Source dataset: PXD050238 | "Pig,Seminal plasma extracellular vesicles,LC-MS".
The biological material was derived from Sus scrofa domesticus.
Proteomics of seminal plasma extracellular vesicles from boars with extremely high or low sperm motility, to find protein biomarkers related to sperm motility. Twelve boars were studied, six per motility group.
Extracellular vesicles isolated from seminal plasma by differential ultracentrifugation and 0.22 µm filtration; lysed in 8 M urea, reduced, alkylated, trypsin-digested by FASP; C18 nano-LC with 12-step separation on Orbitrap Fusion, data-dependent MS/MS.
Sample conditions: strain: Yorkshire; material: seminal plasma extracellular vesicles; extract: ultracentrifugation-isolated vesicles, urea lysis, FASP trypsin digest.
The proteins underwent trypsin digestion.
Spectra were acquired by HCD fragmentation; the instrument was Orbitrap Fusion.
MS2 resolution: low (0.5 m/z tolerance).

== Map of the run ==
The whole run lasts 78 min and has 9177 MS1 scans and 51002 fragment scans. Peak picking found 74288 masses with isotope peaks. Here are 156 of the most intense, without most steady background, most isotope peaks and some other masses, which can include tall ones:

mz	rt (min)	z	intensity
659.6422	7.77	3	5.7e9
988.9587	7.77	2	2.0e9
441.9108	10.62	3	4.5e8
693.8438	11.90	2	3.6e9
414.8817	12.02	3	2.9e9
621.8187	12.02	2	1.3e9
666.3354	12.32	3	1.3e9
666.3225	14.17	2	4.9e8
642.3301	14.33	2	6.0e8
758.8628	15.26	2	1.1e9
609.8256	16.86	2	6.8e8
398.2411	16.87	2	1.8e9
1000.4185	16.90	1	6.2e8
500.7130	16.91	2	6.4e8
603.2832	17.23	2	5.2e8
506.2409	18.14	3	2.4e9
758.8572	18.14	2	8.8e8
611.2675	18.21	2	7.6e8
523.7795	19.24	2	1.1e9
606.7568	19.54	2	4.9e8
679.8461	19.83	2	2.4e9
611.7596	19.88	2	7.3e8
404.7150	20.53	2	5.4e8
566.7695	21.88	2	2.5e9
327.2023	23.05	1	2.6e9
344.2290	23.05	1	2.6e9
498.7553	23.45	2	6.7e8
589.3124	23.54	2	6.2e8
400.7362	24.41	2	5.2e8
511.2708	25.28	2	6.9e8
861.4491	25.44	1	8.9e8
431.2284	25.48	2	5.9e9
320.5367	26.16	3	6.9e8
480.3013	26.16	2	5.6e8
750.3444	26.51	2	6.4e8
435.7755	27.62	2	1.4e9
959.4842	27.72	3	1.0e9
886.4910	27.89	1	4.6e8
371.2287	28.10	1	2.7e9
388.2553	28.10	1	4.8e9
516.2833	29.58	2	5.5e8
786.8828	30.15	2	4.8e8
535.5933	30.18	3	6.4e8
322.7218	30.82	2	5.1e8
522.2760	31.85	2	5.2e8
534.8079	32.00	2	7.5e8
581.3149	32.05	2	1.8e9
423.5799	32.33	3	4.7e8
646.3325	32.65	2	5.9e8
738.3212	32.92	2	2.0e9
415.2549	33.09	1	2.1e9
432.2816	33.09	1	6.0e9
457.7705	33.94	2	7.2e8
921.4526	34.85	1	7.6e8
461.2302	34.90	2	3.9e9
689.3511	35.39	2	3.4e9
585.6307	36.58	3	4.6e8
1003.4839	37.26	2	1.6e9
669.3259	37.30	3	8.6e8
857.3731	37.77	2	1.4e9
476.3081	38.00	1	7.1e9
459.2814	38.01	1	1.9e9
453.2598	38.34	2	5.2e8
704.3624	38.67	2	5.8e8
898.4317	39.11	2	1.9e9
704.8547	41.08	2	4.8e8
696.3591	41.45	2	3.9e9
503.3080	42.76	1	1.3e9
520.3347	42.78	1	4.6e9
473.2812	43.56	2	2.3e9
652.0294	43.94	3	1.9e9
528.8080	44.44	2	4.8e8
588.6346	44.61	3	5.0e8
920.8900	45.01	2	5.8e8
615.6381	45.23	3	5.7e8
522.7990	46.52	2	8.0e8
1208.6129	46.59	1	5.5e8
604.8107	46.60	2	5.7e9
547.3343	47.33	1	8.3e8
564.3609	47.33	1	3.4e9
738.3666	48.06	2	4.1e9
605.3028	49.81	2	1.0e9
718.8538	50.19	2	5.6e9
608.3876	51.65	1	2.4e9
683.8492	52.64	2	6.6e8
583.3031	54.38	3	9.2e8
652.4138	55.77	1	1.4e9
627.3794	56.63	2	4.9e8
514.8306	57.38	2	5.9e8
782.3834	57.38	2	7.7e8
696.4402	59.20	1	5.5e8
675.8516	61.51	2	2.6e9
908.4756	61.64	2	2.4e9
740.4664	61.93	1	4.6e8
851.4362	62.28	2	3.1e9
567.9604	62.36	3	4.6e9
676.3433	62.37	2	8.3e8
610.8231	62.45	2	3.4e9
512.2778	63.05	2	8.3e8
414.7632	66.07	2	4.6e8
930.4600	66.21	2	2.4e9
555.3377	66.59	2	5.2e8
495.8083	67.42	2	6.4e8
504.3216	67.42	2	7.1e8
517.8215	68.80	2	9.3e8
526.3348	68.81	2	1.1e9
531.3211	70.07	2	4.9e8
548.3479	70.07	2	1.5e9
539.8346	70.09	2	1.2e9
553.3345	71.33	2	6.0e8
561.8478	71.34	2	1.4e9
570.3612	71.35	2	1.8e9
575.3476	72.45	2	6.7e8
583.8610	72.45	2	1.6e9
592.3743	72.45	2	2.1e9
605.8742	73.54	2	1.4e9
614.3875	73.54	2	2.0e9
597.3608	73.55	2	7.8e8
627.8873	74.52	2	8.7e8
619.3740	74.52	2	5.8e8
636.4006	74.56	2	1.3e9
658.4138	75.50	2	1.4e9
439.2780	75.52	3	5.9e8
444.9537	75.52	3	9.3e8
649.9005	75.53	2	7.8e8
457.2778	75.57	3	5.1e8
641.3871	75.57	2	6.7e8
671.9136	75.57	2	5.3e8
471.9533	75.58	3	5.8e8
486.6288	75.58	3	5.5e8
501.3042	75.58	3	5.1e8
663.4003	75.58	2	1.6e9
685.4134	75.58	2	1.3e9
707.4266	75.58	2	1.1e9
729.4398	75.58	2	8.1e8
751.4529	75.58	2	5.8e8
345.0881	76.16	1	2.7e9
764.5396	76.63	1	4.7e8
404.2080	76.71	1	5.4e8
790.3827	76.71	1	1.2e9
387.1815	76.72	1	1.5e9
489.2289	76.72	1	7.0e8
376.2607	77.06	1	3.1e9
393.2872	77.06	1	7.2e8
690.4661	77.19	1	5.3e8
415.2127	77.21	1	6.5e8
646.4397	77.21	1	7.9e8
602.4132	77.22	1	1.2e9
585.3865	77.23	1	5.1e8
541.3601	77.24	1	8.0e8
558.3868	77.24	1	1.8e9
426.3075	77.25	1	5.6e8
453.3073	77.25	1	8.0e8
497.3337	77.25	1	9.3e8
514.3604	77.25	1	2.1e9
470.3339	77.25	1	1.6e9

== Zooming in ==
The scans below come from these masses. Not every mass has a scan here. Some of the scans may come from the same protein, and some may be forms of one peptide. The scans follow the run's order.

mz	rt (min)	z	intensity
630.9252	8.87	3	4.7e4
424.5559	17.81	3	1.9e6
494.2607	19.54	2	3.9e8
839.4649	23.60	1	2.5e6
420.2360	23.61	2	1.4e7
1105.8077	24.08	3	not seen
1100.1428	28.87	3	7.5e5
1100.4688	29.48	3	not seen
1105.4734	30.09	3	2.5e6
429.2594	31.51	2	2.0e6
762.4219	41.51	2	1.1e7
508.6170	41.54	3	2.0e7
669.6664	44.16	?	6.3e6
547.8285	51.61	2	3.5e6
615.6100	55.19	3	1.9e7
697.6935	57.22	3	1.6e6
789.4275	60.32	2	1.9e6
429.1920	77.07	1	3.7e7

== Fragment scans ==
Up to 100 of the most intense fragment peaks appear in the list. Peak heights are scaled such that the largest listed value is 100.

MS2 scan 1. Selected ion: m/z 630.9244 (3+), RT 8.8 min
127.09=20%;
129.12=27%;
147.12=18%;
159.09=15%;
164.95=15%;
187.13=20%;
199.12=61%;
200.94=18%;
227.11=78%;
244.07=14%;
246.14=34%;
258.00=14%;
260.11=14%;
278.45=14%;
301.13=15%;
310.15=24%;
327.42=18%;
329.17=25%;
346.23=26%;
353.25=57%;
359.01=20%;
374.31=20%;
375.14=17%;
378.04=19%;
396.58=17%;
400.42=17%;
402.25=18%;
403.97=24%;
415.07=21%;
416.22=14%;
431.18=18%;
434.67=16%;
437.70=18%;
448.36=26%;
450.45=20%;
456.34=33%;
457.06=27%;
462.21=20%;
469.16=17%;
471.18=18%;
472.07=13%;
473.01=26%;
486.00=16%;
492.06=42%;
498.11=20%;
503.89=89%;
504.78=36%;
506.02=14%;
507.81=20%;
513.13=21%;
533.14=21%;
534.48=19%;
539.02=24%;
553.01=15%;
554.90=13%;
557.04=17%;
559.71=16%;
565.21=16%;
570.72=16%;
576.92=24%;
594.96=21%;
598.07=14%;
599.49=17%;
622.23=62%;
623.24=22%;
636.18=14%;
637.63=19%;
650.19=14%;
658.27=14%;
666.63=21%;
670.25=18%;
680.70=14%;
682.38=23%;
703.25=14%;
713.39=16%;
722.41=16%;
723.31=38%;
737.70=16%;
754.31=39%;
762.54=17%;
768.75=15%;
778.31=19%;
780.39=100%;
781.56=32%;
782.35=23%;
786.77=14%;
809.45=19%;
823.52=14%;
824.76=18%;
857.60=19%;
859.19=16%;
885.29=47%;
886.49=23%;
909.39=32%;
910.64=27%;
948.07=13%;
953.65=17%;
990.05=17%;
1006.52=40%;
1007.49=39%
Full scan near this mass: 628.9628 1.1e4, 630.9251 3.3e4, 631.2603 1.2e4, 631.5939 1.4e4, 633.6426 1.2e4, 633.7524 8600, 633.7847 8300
Marked peaks:
y2 246.14
y4 462.21
y5 622.23
y6 723.31
y7 780.39
y8 909.39
y9 1006.52
y9++ 503.89
b3 353.25
b7 754.31
b8 885.29
b9++ 492.06
b15++ 823.52
b2-NH3 199.12
y5 M+1 623.24
y7 M+1 781.56
Potential peptides:
1) SQHPC(+57.02)SGMPEGTC(+57.02)SEAR [secure, 99%]
From: Interleukin-31 receptor subunit alpha (IL31RA, A0A8D0SSC0)

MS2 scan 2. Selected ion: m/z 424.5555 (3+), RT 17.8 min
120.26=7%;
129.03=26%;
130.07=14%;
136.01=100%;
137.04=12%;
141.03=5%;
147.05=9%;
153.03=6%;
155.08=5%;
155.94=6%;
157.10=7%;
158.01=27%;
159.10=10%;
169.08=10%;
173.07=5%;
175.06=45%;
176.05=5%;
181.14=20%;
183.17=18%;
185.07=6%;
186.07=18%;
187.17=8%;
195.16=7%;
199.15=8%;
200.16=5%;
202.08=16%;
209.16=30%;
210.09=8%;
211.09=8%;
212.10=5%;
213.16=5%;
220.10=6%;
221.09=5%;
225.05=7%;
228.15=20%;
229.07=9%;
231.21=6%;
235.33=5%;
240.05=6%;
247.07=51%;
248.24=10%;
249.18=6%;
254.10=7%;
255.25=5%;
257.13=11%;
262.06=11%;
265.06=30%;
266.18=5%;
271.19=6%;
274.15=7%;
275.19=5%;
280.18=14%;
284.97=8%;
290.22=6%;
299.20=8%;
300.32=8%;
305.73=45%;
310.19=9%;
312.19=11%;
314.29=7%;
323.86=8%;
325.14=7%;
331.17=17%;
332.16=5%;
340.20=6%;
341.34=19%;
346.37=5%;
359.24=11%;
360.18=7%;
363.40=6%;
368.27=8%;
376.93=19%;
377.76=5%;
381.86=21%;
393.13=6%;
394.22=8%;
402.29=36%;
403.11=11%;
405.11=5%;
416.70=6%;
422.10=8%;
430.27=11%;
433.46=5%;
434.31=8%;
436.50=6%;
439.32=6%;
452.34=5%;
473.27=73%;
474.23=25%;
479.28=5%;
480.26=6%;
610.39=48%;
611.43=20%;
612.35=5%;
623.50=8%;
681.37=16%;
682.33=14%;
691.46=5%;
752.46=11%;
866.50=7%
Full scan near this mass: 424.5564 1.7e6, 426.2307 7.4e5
Marked peaks:
y1 175.06
y2 274.15
y3 331.17
y4 402.29
y5 473.27
y6 610.39
y6++ 305.73
y7 681.37
y7++ 341.34
y8 752.46
y8++ 376.93
y9 866.50
y11+++ 381.86
y2-NH3 257.13
a2 265.06
imm Y 136.01
y4 M+1 403.11
y5 M+1 474.23
y6 M+1 611.43
Potential peptides:
1) EYLNAAHAAGVR [secure, 99%]
From: Uridine phosphorylase (UPP1, A0A8D0NNN7)

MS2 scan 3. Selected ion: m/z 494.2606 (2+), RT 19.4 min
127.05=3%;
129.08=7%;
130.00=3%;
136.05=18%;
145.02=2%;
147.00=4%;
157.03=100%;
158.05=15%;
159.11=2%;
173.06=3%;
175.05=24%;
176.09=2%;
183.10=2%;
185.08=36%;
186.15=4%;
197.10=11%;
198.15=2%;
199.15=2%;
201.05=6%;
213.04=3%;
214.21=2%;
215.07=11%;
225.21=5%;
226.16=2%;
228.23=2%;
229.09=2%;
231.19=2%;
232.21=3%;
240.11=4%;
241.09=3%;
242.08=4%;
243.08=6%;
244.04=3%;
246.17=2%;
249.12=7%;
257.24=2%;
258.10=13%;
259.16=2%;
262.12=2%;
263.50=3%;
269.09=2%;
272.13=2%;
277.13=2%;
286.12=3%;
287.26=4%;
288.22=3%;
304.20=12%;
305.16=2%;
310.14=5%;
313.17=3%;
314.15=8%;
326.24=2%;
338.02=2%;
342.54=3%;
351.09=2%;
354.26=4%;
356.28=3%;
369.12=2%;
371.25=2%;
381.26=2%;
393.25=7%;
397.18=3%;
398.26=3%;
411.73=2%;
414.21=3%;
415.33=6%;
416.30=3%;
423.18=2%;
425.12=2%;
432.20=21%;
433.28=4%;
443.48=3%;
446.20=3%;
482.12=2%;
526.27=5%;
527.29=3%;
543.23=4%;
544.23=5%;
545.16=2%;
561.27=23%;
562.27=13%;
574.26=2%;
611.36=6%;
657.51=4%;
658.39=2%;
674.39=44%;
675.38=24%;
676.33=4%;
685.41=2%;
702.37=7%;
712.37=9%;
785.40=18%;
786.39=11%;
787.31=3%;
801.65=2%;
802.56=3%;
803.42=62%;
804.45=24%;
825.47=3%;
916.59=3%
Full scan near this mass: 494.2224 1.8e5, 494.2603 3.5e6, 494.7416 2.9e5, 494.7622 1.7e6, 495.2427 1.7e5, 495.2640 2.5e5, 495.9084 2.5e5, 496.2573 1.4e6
Marked peaks:
y1 175.05
y2 304.20
y3 432.20
y4 561.27
y5 674.39
y6 803.42
b2 185.08
b3 314.15
y3-H2O 414.21
y4-H2O 543.23
y4-NH3 544.23
a2 157.03
y6-H2O or a7 785.40
y3 M+1 433.28
y4-NH3 M+1 545.16
y5 M+1 675.38
y6 M+1 804.45
Potential peptides:
1) ALELEQER [favoured, 80%]
2) ALQLEEER [outside chance, 15%]
Different peptides fit this precursor.
From: Moesin (MSN, A0A287AK19), if the peptide is right

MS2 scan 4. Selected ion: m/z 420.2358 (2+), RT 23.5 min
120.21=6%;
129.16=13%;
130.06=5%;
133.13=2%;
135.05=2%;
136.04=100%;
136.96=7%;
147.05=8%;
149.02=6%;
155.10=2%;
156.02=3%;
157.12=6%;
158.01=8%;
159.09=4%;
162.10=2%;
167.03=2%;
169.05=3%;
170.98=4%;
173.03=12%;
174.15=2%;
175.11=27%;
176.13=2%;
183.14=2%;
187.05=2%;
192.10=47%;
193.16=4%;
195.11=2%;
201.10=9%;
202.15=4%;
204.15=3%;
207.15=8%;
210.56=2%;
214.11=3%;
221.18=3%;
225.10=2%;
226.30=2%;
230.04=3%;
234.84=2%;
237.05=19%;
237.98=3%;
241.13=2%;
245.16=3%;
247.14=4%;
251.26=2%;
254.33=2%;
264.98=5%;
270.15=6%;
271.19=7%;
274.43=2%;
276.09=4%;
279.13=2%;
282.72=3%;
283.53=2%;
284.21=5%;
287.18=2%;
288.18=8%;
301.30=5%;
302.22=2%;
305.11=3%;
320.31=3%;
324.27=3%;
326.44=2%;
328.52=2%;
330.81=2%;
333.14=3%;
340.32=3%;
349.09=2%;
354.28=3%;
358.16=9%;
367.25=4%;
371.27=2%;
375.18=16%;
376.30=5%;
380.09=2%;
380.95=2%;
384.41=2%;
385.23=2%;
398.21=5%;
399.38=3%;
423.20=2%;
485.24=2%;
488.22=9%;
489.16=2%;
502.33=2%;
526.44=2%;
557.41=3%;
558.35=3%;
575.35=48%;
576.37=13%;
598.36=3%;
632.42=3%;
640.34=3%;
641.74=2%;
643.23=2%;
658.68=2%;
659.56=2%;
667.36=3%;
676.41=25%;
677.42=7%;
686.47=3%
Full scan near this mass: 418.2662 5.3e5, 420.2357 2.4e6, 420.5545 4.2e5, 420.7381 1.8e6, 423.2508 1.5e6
Marked peaks:
y1 175.11
y2 288.18
y3 375.18
y4 488.22
y5 575.35
y6 676.41
y1-H2O 157.12
y1-NH3 158.01
y2-H2O 270.15
y2-NH3 271.19
y3-NH3 358.16
b2-H2O 247.14
a2 237.05
y3 M+1 376.30
y4 M+1 489.16
y5 M+1 576.37
y6 M+1 677.42
Potential peptides:
1) YTSLSLR [secure, 99%]
From: WD repeat-containing protein 1 (WDR1, A0A4X1SGI0)

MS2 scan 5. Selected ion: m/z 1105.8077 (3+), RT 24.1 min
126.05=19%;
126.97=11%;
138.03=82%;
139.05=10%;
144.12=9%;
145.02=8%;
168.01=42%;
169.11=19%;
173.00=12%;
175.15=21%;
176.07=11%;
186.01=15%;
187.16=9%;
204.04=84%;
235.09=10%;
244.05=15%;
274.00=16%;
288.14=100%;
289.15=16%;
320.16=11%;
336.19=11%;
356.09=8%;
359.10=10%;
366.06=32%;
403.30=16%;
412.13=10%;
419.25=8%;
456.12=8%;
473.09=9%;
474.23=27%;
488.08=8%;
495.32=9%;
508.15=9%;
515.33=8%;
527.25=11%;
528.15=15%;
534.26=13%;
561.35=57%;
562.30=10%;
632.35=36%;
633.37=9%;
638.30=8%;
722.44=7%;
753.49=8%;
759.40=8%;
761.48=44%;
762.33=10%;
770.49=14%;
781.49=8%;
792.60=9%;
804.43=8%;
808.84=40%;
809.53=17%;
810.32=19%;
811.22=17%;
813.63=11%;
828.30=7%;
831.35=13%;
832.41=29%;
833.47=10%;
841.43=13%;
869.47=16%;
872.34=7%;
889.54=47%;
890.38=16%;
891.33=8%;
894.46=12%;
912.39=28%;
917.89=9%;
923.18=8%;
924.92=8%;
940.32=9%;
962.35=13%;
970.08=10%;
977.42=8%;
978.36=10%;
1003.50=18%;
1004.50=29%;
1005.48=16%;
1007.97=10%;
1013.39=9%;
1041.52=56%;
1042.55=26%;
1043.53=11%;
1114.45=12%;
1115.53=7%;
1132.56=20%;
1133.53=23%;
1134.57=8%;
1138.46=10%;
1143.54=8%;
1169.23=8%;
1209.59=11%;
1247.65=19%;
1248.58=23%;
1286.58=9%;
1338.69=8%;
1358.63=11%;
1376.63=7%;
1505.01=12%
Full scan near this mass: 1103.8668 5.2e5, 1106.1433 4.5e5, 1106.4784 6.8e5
Marked peaks:
y1 175.15
y2 288.14
y3 403.30
y4 474.23
y5 561.35
y6 632.35
y7 761.48
y8 832.41
y9 889.54
y10 1003.50
y11 1132.56
y12 1247.65
y15++ 810.32
b2 173.00
b3 320.16
b4++ 204.04
b5 508.15
b8 841.43
b9 912.39
b10 1041.52
b11 1138.46
b12 1209.59
b13 1338.69
y9-NH3 872.34
y13-NH3 1358.63
b9-H2O 894.46
y5 M+1 562.30
y6 M+1 633.37
y7 M+1 762.33
y8 M+1 833.47
y9 M+1 890.38
b10 M+1 1042.55
Potential peptides:
1) TAM(+15.99)STPHVAEPAENDQDEQDENGAEASADLR selected as M+1 [favoured, 80%]
2) TAM(+15.99)STPHVAEPAENDQDEQDEN(+0.98)GAEASADLR [outside chance, 15%]
Deamidation and a 13C precursor both add about 1 Da.
From: Moesin (MSN, A0A287AK19)

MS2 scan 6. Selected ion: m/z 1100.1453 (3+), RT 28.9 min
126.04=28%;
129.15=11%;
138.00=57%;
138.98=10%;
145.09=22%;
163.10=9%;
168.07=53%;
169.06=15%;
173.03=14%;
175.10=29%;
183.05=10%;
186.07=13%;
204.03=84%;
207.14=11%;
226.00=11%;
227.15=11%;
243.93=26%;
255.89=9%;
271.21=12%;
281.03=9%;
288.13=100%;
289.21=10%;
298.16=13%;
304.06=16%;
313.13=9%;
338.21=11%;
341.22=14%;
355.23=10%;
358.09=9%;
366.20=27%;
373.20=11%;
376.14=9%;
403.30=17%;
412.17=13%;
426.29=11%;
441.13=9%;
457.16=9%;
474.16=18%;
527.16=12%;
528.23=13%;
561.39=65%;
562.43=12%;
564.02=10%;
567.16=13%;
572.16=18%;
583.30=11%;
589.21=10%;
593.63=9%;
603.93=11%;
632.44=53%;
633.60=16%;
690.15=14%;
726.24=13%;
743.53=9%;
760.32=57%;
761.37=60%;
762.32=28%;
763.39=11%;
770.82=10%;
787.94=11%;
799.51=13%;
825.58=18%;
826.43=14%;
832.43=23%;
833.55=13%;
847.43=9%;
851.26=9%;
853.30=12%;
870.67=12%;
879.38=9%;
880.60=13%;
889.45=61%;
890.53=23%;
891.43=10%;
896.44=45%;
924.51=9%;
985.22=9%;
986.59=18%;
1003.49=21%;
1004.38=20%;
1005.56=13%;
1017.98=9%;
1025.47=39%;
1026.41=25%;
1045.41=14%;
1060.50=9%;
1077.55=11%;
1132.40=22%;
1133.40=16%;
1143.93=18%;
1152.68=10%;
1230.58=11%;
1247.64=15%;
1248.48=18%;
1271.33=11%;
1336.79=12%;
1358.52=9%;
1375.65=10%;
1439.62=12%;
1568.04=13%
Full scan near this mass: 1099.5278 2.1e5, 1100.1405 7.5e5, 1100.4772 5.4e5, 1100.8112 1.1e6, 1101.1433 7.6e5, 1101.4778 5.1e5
Marked peaks:
y1 175.10
y2 288.13
y3 403.30
y5 561.39
y6 632.44
y7 761.37
y8 832.43
y9 889.45
y10 1003.49
y11 1132.40
y12 1247.64
y13 1375.65
b2 173.03
b3 304.06
b6 589.21
b7 726.24
b9 896.44
b10 1025.47
y2-NH3 271.21
y12-NH3 1230.58
b4-H2O 373.20
b28-H2O++ 1439.62
a2 145.09
y4 or b5-H2O 474.16
y5 M+1 562.43
y6 M+1 633.60
y7 M+1 762.32
y8 M+1 833.55
y9 M+1 890.53
y11 M+1 1133.40
Potential peptides:
1) TAMSTPHVAEPAENDQDEQDENGAEASADLR [secure, 99%]
From: Moesin (MSN, A0A287AK19)

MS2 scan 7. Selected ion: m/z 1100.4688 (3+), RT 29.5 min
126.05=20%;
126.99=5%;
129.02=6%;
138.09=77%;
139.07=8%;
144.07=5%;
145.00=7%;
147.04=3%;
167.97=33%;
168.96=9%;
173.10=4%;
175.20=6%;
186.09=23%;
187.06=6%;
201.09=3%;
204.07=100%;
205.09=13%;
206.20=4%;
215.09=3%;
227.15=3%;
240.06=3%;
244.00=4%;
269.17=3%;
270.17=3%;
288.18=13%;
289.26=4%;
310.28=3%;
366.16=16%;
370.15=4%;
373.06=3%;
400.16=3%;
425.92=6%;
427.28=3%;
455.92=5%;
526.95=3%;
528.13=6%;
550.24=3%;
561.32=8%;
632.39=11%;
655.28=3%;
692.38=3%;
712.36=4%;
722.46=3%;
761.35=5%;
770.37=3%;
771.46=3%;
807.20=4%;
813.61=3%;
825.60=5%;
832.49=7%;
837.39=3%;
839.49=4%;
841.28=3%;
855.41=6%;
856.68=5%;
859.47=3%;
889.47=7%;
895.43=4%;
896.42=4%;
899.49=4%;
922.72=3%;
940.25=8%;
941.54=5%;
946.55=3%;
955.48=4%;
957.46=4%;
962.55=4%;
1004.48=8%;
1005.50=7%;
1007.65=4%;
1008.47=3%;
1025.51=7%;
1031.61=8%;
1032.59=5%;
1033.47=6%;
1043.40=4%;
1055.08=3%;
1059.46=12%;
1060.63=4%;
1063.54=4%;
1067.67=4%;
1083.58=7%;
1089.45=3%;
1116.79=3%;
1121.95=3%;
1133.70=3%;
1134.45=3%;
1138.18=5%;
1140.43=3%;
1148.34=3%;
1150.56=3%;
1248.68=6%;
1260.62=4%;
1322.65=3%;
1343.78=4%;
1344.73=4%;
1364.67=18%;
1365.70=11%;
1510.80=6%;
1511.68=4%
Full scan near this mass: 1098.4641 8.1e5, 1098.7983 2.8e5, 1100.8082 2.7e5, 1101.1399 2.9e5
Relative to scan 6, this peptide measures about 0.97 Da heavier. Recurring here: scan 6's b10, y1, y2, y5, y6, y7, y8 and y9.
Marked peaks:
y1 175.20
y2 288.18
y5 561.32
y6 632.39
y7 761.35
y8 832.49
y9 889.47
y10 1004.48
y12 1248.68
y20++ 1089.45
y21++ 1138.18
b2 173.10
b10 1025.51
b13 1322.65
b18++ 962.55
Potential peptides:
1) TAMSTPHVAEPAENDQDEQDEN(+0.98)GAEASADLR [secure, 98%]
From: Moesin (MSN, A0A287AK19)

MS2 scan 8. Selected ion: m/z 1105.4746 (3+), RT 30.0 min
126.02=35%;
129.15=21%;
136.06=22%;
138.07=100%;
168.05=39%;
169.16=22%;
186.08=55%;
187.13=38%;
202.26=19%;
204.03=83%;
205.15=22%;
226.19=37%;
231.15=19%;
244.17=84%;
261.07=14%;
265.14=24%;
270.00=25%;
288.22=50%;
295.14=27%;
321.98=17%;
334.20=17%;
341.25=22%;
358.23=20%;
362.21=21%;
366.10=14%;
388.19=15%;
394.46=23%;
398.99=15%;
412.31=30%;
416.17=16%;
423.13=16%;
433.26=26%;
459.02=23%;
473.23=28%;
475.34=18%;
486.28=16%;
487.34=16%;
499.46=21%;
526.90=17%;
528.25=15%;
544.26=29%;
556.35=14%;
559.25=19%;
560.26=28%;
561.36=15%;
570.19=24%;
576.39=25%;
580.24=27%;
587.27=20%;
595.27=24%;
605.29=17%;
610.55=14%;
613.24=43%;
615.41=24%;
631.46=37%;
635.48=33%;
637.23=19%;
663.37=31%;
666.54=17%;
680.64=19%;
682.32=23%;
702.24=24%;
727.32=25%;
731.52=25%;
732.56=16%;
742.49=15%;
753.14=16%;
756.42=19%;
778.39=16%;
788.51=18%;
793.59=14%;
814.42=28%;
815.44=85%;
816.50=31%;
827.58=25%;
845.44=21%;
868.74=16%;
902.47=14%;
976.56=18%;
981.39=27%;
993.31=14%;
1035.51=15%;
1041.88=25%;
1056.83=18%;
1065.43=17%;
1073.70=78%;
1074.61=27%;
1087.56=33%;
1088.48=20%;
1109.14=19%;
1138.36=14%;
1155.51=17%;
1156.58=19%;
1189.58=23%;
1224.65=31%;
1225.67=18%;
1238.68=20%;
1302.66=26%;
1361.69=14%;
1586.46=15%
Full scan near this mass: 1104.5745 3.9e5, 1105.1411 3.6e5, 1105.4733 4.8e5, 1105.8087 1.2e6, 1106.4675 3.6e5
Compared with scan 6, the neutral mass is about 15.99 Da heavier. The peaks in common include scan 6's y2. Moved by the same mass: that scan's b6 to 605.29, b7 to 742.49.
Marked peaks:
y2 288.22
y3++ 202.26
b6 605.29
b7 742.49
b11 1138.36
b21++ 1156.58
y5-NH3 544.26
y8-H2O 814.42
y8-NH3 815.44
b6-H2O 587.27
y8-NH3 M+1 816.50
Potential peptides:
1) TAM(+15.99)STPHVAEPAENDQDEQDENGAEASADLR [probable, 90%]
From: Moesin (MSN, A0A287AK19)

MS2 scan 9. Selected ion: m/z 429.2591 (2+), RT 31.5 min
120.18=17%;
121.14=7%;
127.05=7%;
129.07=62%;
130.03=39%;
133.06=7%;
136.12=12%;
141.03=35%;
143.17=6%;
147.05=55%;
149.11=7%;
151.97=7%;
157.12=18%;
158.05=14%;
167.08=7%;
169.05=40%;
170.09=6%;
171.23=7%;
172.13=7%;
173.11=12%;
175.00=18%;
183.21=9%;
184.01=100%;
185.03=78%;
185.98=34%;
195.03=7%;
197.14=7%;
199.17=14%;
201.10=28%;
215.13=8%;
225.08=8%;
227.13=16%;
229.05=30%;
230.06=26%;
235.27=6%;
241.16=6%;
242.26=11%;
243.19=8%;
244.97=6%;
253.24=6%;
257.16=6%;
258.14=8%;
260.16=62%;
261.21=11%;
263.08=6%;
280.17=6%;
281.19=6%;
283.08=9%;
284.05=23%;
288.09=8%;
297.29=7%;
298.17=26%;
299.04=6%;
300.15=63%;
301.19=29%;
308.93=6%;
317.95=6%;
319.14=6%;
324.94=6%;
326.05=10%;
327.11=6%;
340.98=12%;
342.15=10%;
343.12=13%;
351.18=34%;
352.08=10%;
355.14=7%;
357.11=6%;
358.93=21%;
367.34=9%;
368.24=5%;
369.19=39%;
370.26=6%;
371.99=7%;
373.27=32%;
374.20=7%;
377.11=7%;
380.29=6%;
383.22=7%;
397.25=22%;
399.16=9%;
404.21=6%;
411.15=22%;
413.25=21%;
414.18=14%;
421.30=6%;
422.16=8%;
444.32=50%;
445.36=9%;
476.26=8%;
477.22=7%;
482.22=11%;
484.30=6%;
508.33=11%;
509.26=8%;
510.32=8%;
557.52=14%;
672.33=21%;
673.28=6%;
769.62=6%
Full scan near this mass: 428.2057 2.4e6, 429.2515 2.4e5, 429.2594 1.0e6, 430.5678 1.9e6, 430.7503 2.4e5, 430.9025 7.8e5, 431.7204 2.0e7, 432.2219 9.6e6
Marked peaks:
y1 147.05
y2 260.16
y3 373.27
y4 444.32
y5 557.52
y6 672.33
y1-H2O 129.07
b2-NH3 169.05
b3-H2O 283.08
b3-NH3 284.05
y3 M+1 374.20
y4 M+1 445.36
y6 M+1 673.28
Potential peptides:
1) ANDIALLK [secure, 99%]
From: Probable threonine protease PRSS50 (PRSS50, F1SNW2)

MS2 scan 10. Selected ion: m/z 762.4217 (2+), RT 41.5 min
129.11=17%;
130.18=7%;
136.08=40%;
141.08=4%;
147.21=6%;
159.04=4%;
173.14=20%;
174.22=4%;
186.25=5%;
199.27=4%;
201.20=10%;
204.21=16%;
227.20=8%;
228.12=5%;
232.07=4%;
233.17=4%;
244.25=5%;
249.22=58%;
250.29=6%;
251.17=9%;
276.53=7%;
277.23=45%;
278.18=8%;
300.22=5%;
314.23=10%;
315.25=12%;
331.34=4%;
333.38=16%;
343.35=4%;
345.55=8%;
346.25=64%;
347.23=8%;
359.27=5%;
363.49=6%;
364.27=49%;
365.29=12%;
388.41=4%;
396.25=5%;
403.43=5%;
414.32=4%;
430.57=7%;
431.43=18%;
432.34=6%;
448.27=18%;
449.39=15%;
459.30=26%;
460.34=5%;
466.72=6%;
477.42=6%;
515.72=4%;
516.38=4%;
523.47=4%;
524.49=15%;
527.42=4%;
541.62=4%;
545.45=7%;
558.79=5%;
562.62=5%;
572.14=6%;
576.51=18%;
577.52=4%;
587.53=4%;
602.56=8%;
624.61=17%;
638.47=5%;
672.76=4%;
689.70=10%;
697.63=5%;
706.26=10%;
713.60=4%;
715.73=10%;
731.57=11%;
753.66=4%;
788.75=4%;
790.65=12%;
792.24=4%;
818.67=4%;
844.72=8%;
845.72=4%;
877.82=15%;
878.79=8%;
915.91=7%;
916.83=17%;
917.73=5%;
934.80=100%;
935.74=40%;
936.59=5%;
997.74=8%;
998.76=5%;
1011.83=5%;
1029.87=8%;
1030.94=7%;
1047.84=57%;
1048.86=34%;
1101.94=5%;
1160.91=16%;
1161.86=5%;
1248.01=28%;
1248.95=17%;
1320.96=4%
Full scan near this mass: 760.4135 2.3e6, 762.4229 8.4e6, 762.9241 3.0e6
Marked peaks:
y1 147.21
y2 204.21
y3 333.38
y4 448.27
y5 576.51
y6 689.70
y7 790.65
y8 877.82
y9 934.80
y10 1047.84
y10++ 524.49
y11 1160.91
y12 1248.01
y12++ 624.61
y13++ 706.26
b2 277.23
b3 364.27
b4 477.42
b12 1320.96
y2-H2O 186.25
y3-H2O 315.25
y4-NH3 431.43
y10-H2O 1029.87
b3-H2O 346.25
a2 249.22
a5 562.62
imm Y 136.08
b3 M+1 365.29
y4-NH3 M+1 432.34
y5 M+1 577.52
y8 M+1 878.79
y9 M+1 935.74
y10 M+1 1048.86
y11 M+1 1161.86
y12 M+1 1248.95
Potential peptides:
1) LYSILGSTLKDEGK [secure, 99%]
From: WD repeat-containing protein 1 (WDR1, A0A4X1SGI0)

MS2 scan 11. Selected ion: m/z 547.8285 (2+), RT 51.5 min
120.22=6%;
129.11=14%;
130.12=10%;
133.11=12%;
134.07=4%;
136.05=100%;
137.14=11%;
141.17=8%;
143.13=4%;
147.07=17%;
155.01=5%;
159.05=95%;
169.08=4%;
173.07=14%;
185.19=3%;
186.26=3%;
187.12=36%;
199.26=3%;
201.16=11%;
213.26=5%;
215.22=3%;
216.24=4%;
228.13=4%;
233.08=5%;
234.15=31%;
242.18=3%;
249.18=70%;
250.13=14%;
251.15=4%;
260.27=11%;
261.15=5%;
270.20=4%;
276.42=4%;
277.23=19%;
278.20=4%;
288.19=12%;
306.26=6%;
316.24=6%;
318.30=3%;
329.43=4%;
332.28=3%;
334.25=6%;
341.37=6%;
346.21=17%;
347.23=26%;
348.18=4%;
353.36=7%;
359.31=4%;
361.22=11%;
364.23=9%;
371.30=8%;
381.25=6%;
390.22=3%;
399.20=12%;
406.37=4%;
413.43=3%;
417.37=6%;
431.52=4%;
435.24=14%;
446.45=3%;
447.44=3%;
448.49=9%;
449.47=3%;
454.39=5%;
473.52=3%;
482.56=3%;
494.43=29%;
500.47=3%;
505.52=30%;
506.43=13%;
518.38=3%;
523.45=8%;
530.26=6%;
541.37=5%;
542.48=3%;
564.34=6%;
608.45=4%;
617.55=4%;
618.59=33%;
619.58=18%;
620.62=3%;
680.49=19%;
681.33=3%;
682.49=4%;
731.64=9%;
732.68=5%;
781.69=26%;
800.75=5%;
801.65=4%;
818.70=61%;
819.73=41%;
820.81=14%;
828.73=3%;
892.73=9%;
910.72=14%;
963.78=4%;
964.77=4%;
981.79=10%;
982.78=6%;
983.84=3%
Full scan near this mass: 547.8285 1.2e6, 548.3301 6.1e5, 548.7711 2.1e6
Against scan 10, the neutral mass is about 429.19 Da lighter. Recurring here: that scan's b2, b3 and y1. Shifted by that mass: that scan's y6 to 260.27 (y2 here), y7 to 361.22 (y3 here), y8 to 448.49 (y4 here), y9 to 505.52 (y5 here), y10 to 618.59 (y6 here).
Marked peaks:
y1 147.07
y2 260.27
y3 361.22
y4 448.49
y5 505.52
y6 618.59
y7 731.64
y8 818.70
y9 981.79
b2 277.23
b3 364.23
y4-NH3 431.52
y8-H2O 800.75
y9-H2O 963.78
b3-H2O 346.21
a2 249.18
imm Y 136.05
y5 M+1 506.43
y7 M+1 732.68
y8 M+1 819.73
y9 M+1 982.78
Potential peptides:
1) LYSILGSTLK [secure, 99%]
From: WD repeat-containing protein 1 (WDR1, A0A4X1SGI0)

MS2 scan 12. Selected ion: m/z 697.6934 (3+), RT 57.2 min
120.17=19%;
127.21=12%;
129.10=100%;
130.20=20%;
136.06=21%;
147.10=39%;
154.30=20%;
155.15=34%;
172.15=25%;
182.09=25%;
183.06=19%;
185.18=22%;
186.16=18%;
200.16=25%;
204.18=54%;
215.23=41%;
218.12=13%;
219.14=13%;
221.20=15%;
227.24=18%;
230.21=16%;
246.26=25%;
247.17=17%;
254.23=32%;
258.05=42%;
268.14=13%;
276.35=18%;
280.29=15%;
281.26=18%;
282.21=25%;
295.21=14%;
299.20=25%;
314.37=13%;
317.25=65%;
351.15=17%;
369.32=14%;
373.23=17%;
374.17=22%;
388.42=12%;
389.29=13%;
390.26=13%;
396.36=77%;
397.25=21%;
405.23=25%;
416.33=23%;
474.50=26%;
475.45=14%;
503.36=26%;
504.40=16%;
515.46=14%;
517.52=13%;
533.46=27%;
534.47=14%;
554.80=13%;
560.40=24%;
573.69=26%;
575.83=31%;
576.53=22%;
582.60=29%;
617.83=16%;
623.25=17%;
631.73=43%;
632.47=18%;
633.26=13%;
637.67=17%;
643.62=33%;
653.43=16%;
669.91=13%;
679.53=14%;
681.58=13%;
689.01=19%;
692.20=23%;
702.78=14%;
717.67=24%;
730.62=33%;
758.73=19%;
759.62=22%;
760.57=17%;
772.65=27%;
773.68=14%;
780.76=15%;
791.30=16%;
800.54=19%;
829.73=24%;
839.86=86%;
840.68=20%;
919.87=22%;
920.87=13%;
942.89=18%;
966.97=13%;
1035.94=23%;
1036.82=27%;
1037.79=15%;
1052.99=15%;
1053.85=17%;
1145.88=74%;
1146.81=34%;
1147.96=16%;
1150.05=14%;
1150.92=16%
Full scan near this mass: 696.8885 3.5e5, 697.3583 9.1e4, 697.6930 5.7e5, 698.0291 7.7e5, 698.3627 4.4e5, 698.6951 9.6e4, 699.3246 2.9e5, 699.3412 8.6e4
Marked peaks:
y1 147.10
y2 204.18
y3 317.25
y4 416.33
y5 515.46
y6 643.62
y7 772.65
y10 1145.88
y10++ 573.69
y11++ 637.67
y13++ 791.30
y14++ 839.86
y16+++ 631.73
b2 200.16
b3 299.20
y1-H2O 129.10
b3-H2O 281.26
b3-NH3 282.21
b4-H2O 396.36
a2 172.15
imm F 120.17
b4-H2O M+1 397.25
y7 M+1 773.68
y10 M+1 1146.81
Potential peptides:
1) QAVDPC(+57.02)FKPEFEQVVLGK [secure, 99%]
From: Uridine phosphorylase (UPP1, A0A8D0NNN7)

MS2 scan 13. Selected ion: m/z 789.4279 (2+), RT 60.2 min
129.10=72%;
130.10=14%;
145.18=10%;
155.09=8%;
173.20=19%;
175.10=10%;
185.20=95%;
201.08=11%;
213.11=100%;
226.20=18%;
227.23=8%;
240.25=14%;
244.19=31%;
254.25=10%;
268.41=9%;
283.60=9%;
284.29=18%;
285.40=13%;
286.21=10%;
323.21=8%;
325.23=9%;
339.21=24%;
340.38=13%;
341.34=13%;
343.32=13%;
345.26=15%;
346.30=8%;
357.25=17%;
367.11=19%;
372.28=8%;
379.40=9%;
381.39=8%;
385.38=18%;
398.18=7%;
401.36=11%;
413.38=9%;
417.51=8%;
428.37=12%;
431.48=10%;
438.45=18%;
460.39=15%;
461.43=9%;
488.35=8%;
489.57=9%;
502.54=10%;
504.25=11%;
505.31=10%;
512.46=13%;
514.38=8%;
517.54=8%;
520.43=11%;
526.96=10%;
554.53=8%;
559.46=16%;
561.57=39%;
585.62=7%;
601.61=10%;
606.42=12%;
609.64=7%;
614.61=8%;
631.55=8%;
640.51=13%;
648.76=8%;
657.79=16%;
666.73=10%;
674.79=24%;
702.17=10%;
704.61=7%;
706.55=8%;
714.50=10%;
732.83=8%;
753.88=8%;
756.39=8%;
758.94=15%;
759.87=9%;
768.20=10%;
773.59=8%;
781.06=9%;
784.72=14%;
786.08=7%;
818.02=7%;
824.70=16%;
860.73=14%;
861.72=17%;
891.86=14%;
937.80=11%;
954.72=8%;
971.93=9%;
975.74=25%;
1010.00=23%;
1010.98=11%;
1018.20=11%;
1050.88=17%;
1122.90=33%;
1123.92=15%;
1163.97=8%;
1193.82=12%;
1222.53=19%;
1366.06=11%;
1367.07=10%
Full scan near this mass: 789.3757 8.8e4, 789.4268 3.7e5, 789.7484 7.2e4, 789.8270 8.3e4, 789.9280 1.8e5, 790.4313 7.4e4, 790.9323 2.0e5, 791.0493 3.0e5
Marked peaks:
y2 244.19
y4 460.39
y5 561.57
y7 773.59
y8 860.73
y9 975.74
y9++ 488.35
y10 1122.90
y11 1193.82
b2 213.11
b3 284.29
b4 385.38
y2-H2O 226.20
b5-H2O 438.45
b6-H2O 585.62
a2 185.20
a5 428.37
y10 M+1 1123.92
Potential peptides:
1) VLATAFDSVLTSEKP [secure, 99%]
From: Integrin beta-1-binding protein 1 (ITGB1BP1, A0A286ZTB8)

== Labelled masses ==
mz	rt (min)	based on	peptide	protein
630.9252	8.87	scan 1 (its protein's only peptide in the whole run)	SQHPC(+57.02)SGMPEGTC(+57.02)SEAR	IL31RA (rests on one peptide)
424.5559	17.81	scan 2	EYLNAAHAAGVR	UPP1
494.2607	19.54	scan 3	ALELEQER (uncertain)	MSN, if the peptide is right
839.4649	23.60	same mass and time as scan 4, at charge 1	YTSLSLR	WDR1
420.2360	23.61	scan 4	YTSLSLR	WDR1
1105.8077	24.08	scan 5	TAM(+15.99)STPHVAEPAENDQDEQDENGAEASADLR selected as M+1 (uncertain)	MSN
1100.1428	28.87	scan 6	TAMSTPHVAEPAENDQDEQDENGAEASADLR	MSN
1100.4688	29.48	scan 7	TAMSTPHVAEPAENDQDEQDEN(+0.98)GAEASADLR	MSN
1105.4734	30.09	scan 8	TAM(+15.99)STPHVAEPAENDQDEQDENGAEASADLR	MSN
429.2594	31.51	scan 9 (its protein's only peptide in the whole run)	ANDIALLK	PRSS50 (rests on one peptide)
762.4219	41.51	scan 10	LYSILGSTLKDEGK	WDR1
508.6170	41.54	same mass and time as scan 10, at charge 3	LYSILGSTLKDEGK	WDR1
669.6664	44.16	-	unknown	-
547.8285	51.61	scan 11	LYSILGSTLK	WDR1
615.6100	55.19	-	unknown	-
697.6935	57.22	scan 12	QAVDPC(+57.02)FKPEFEQVVLGK	UPP1
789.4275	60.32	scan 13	VLATAFDSVLTSEKP	ITGB1BP1
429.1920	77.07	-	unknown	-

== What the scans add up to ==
- Scans 2 and 12: 2 peptides of Uridine phosphorylase (UPP1, A0A8D0NNN7). These scans cover residues 187-204 and 344-355 of its 421 residues.
- Scans 4, 10 and 11: 3 peptides of WD repeat-containing protein 1 (WDR1, A0A4X1SGI0). These scans cover residues 390-396 and 471-484 of its 606 residues.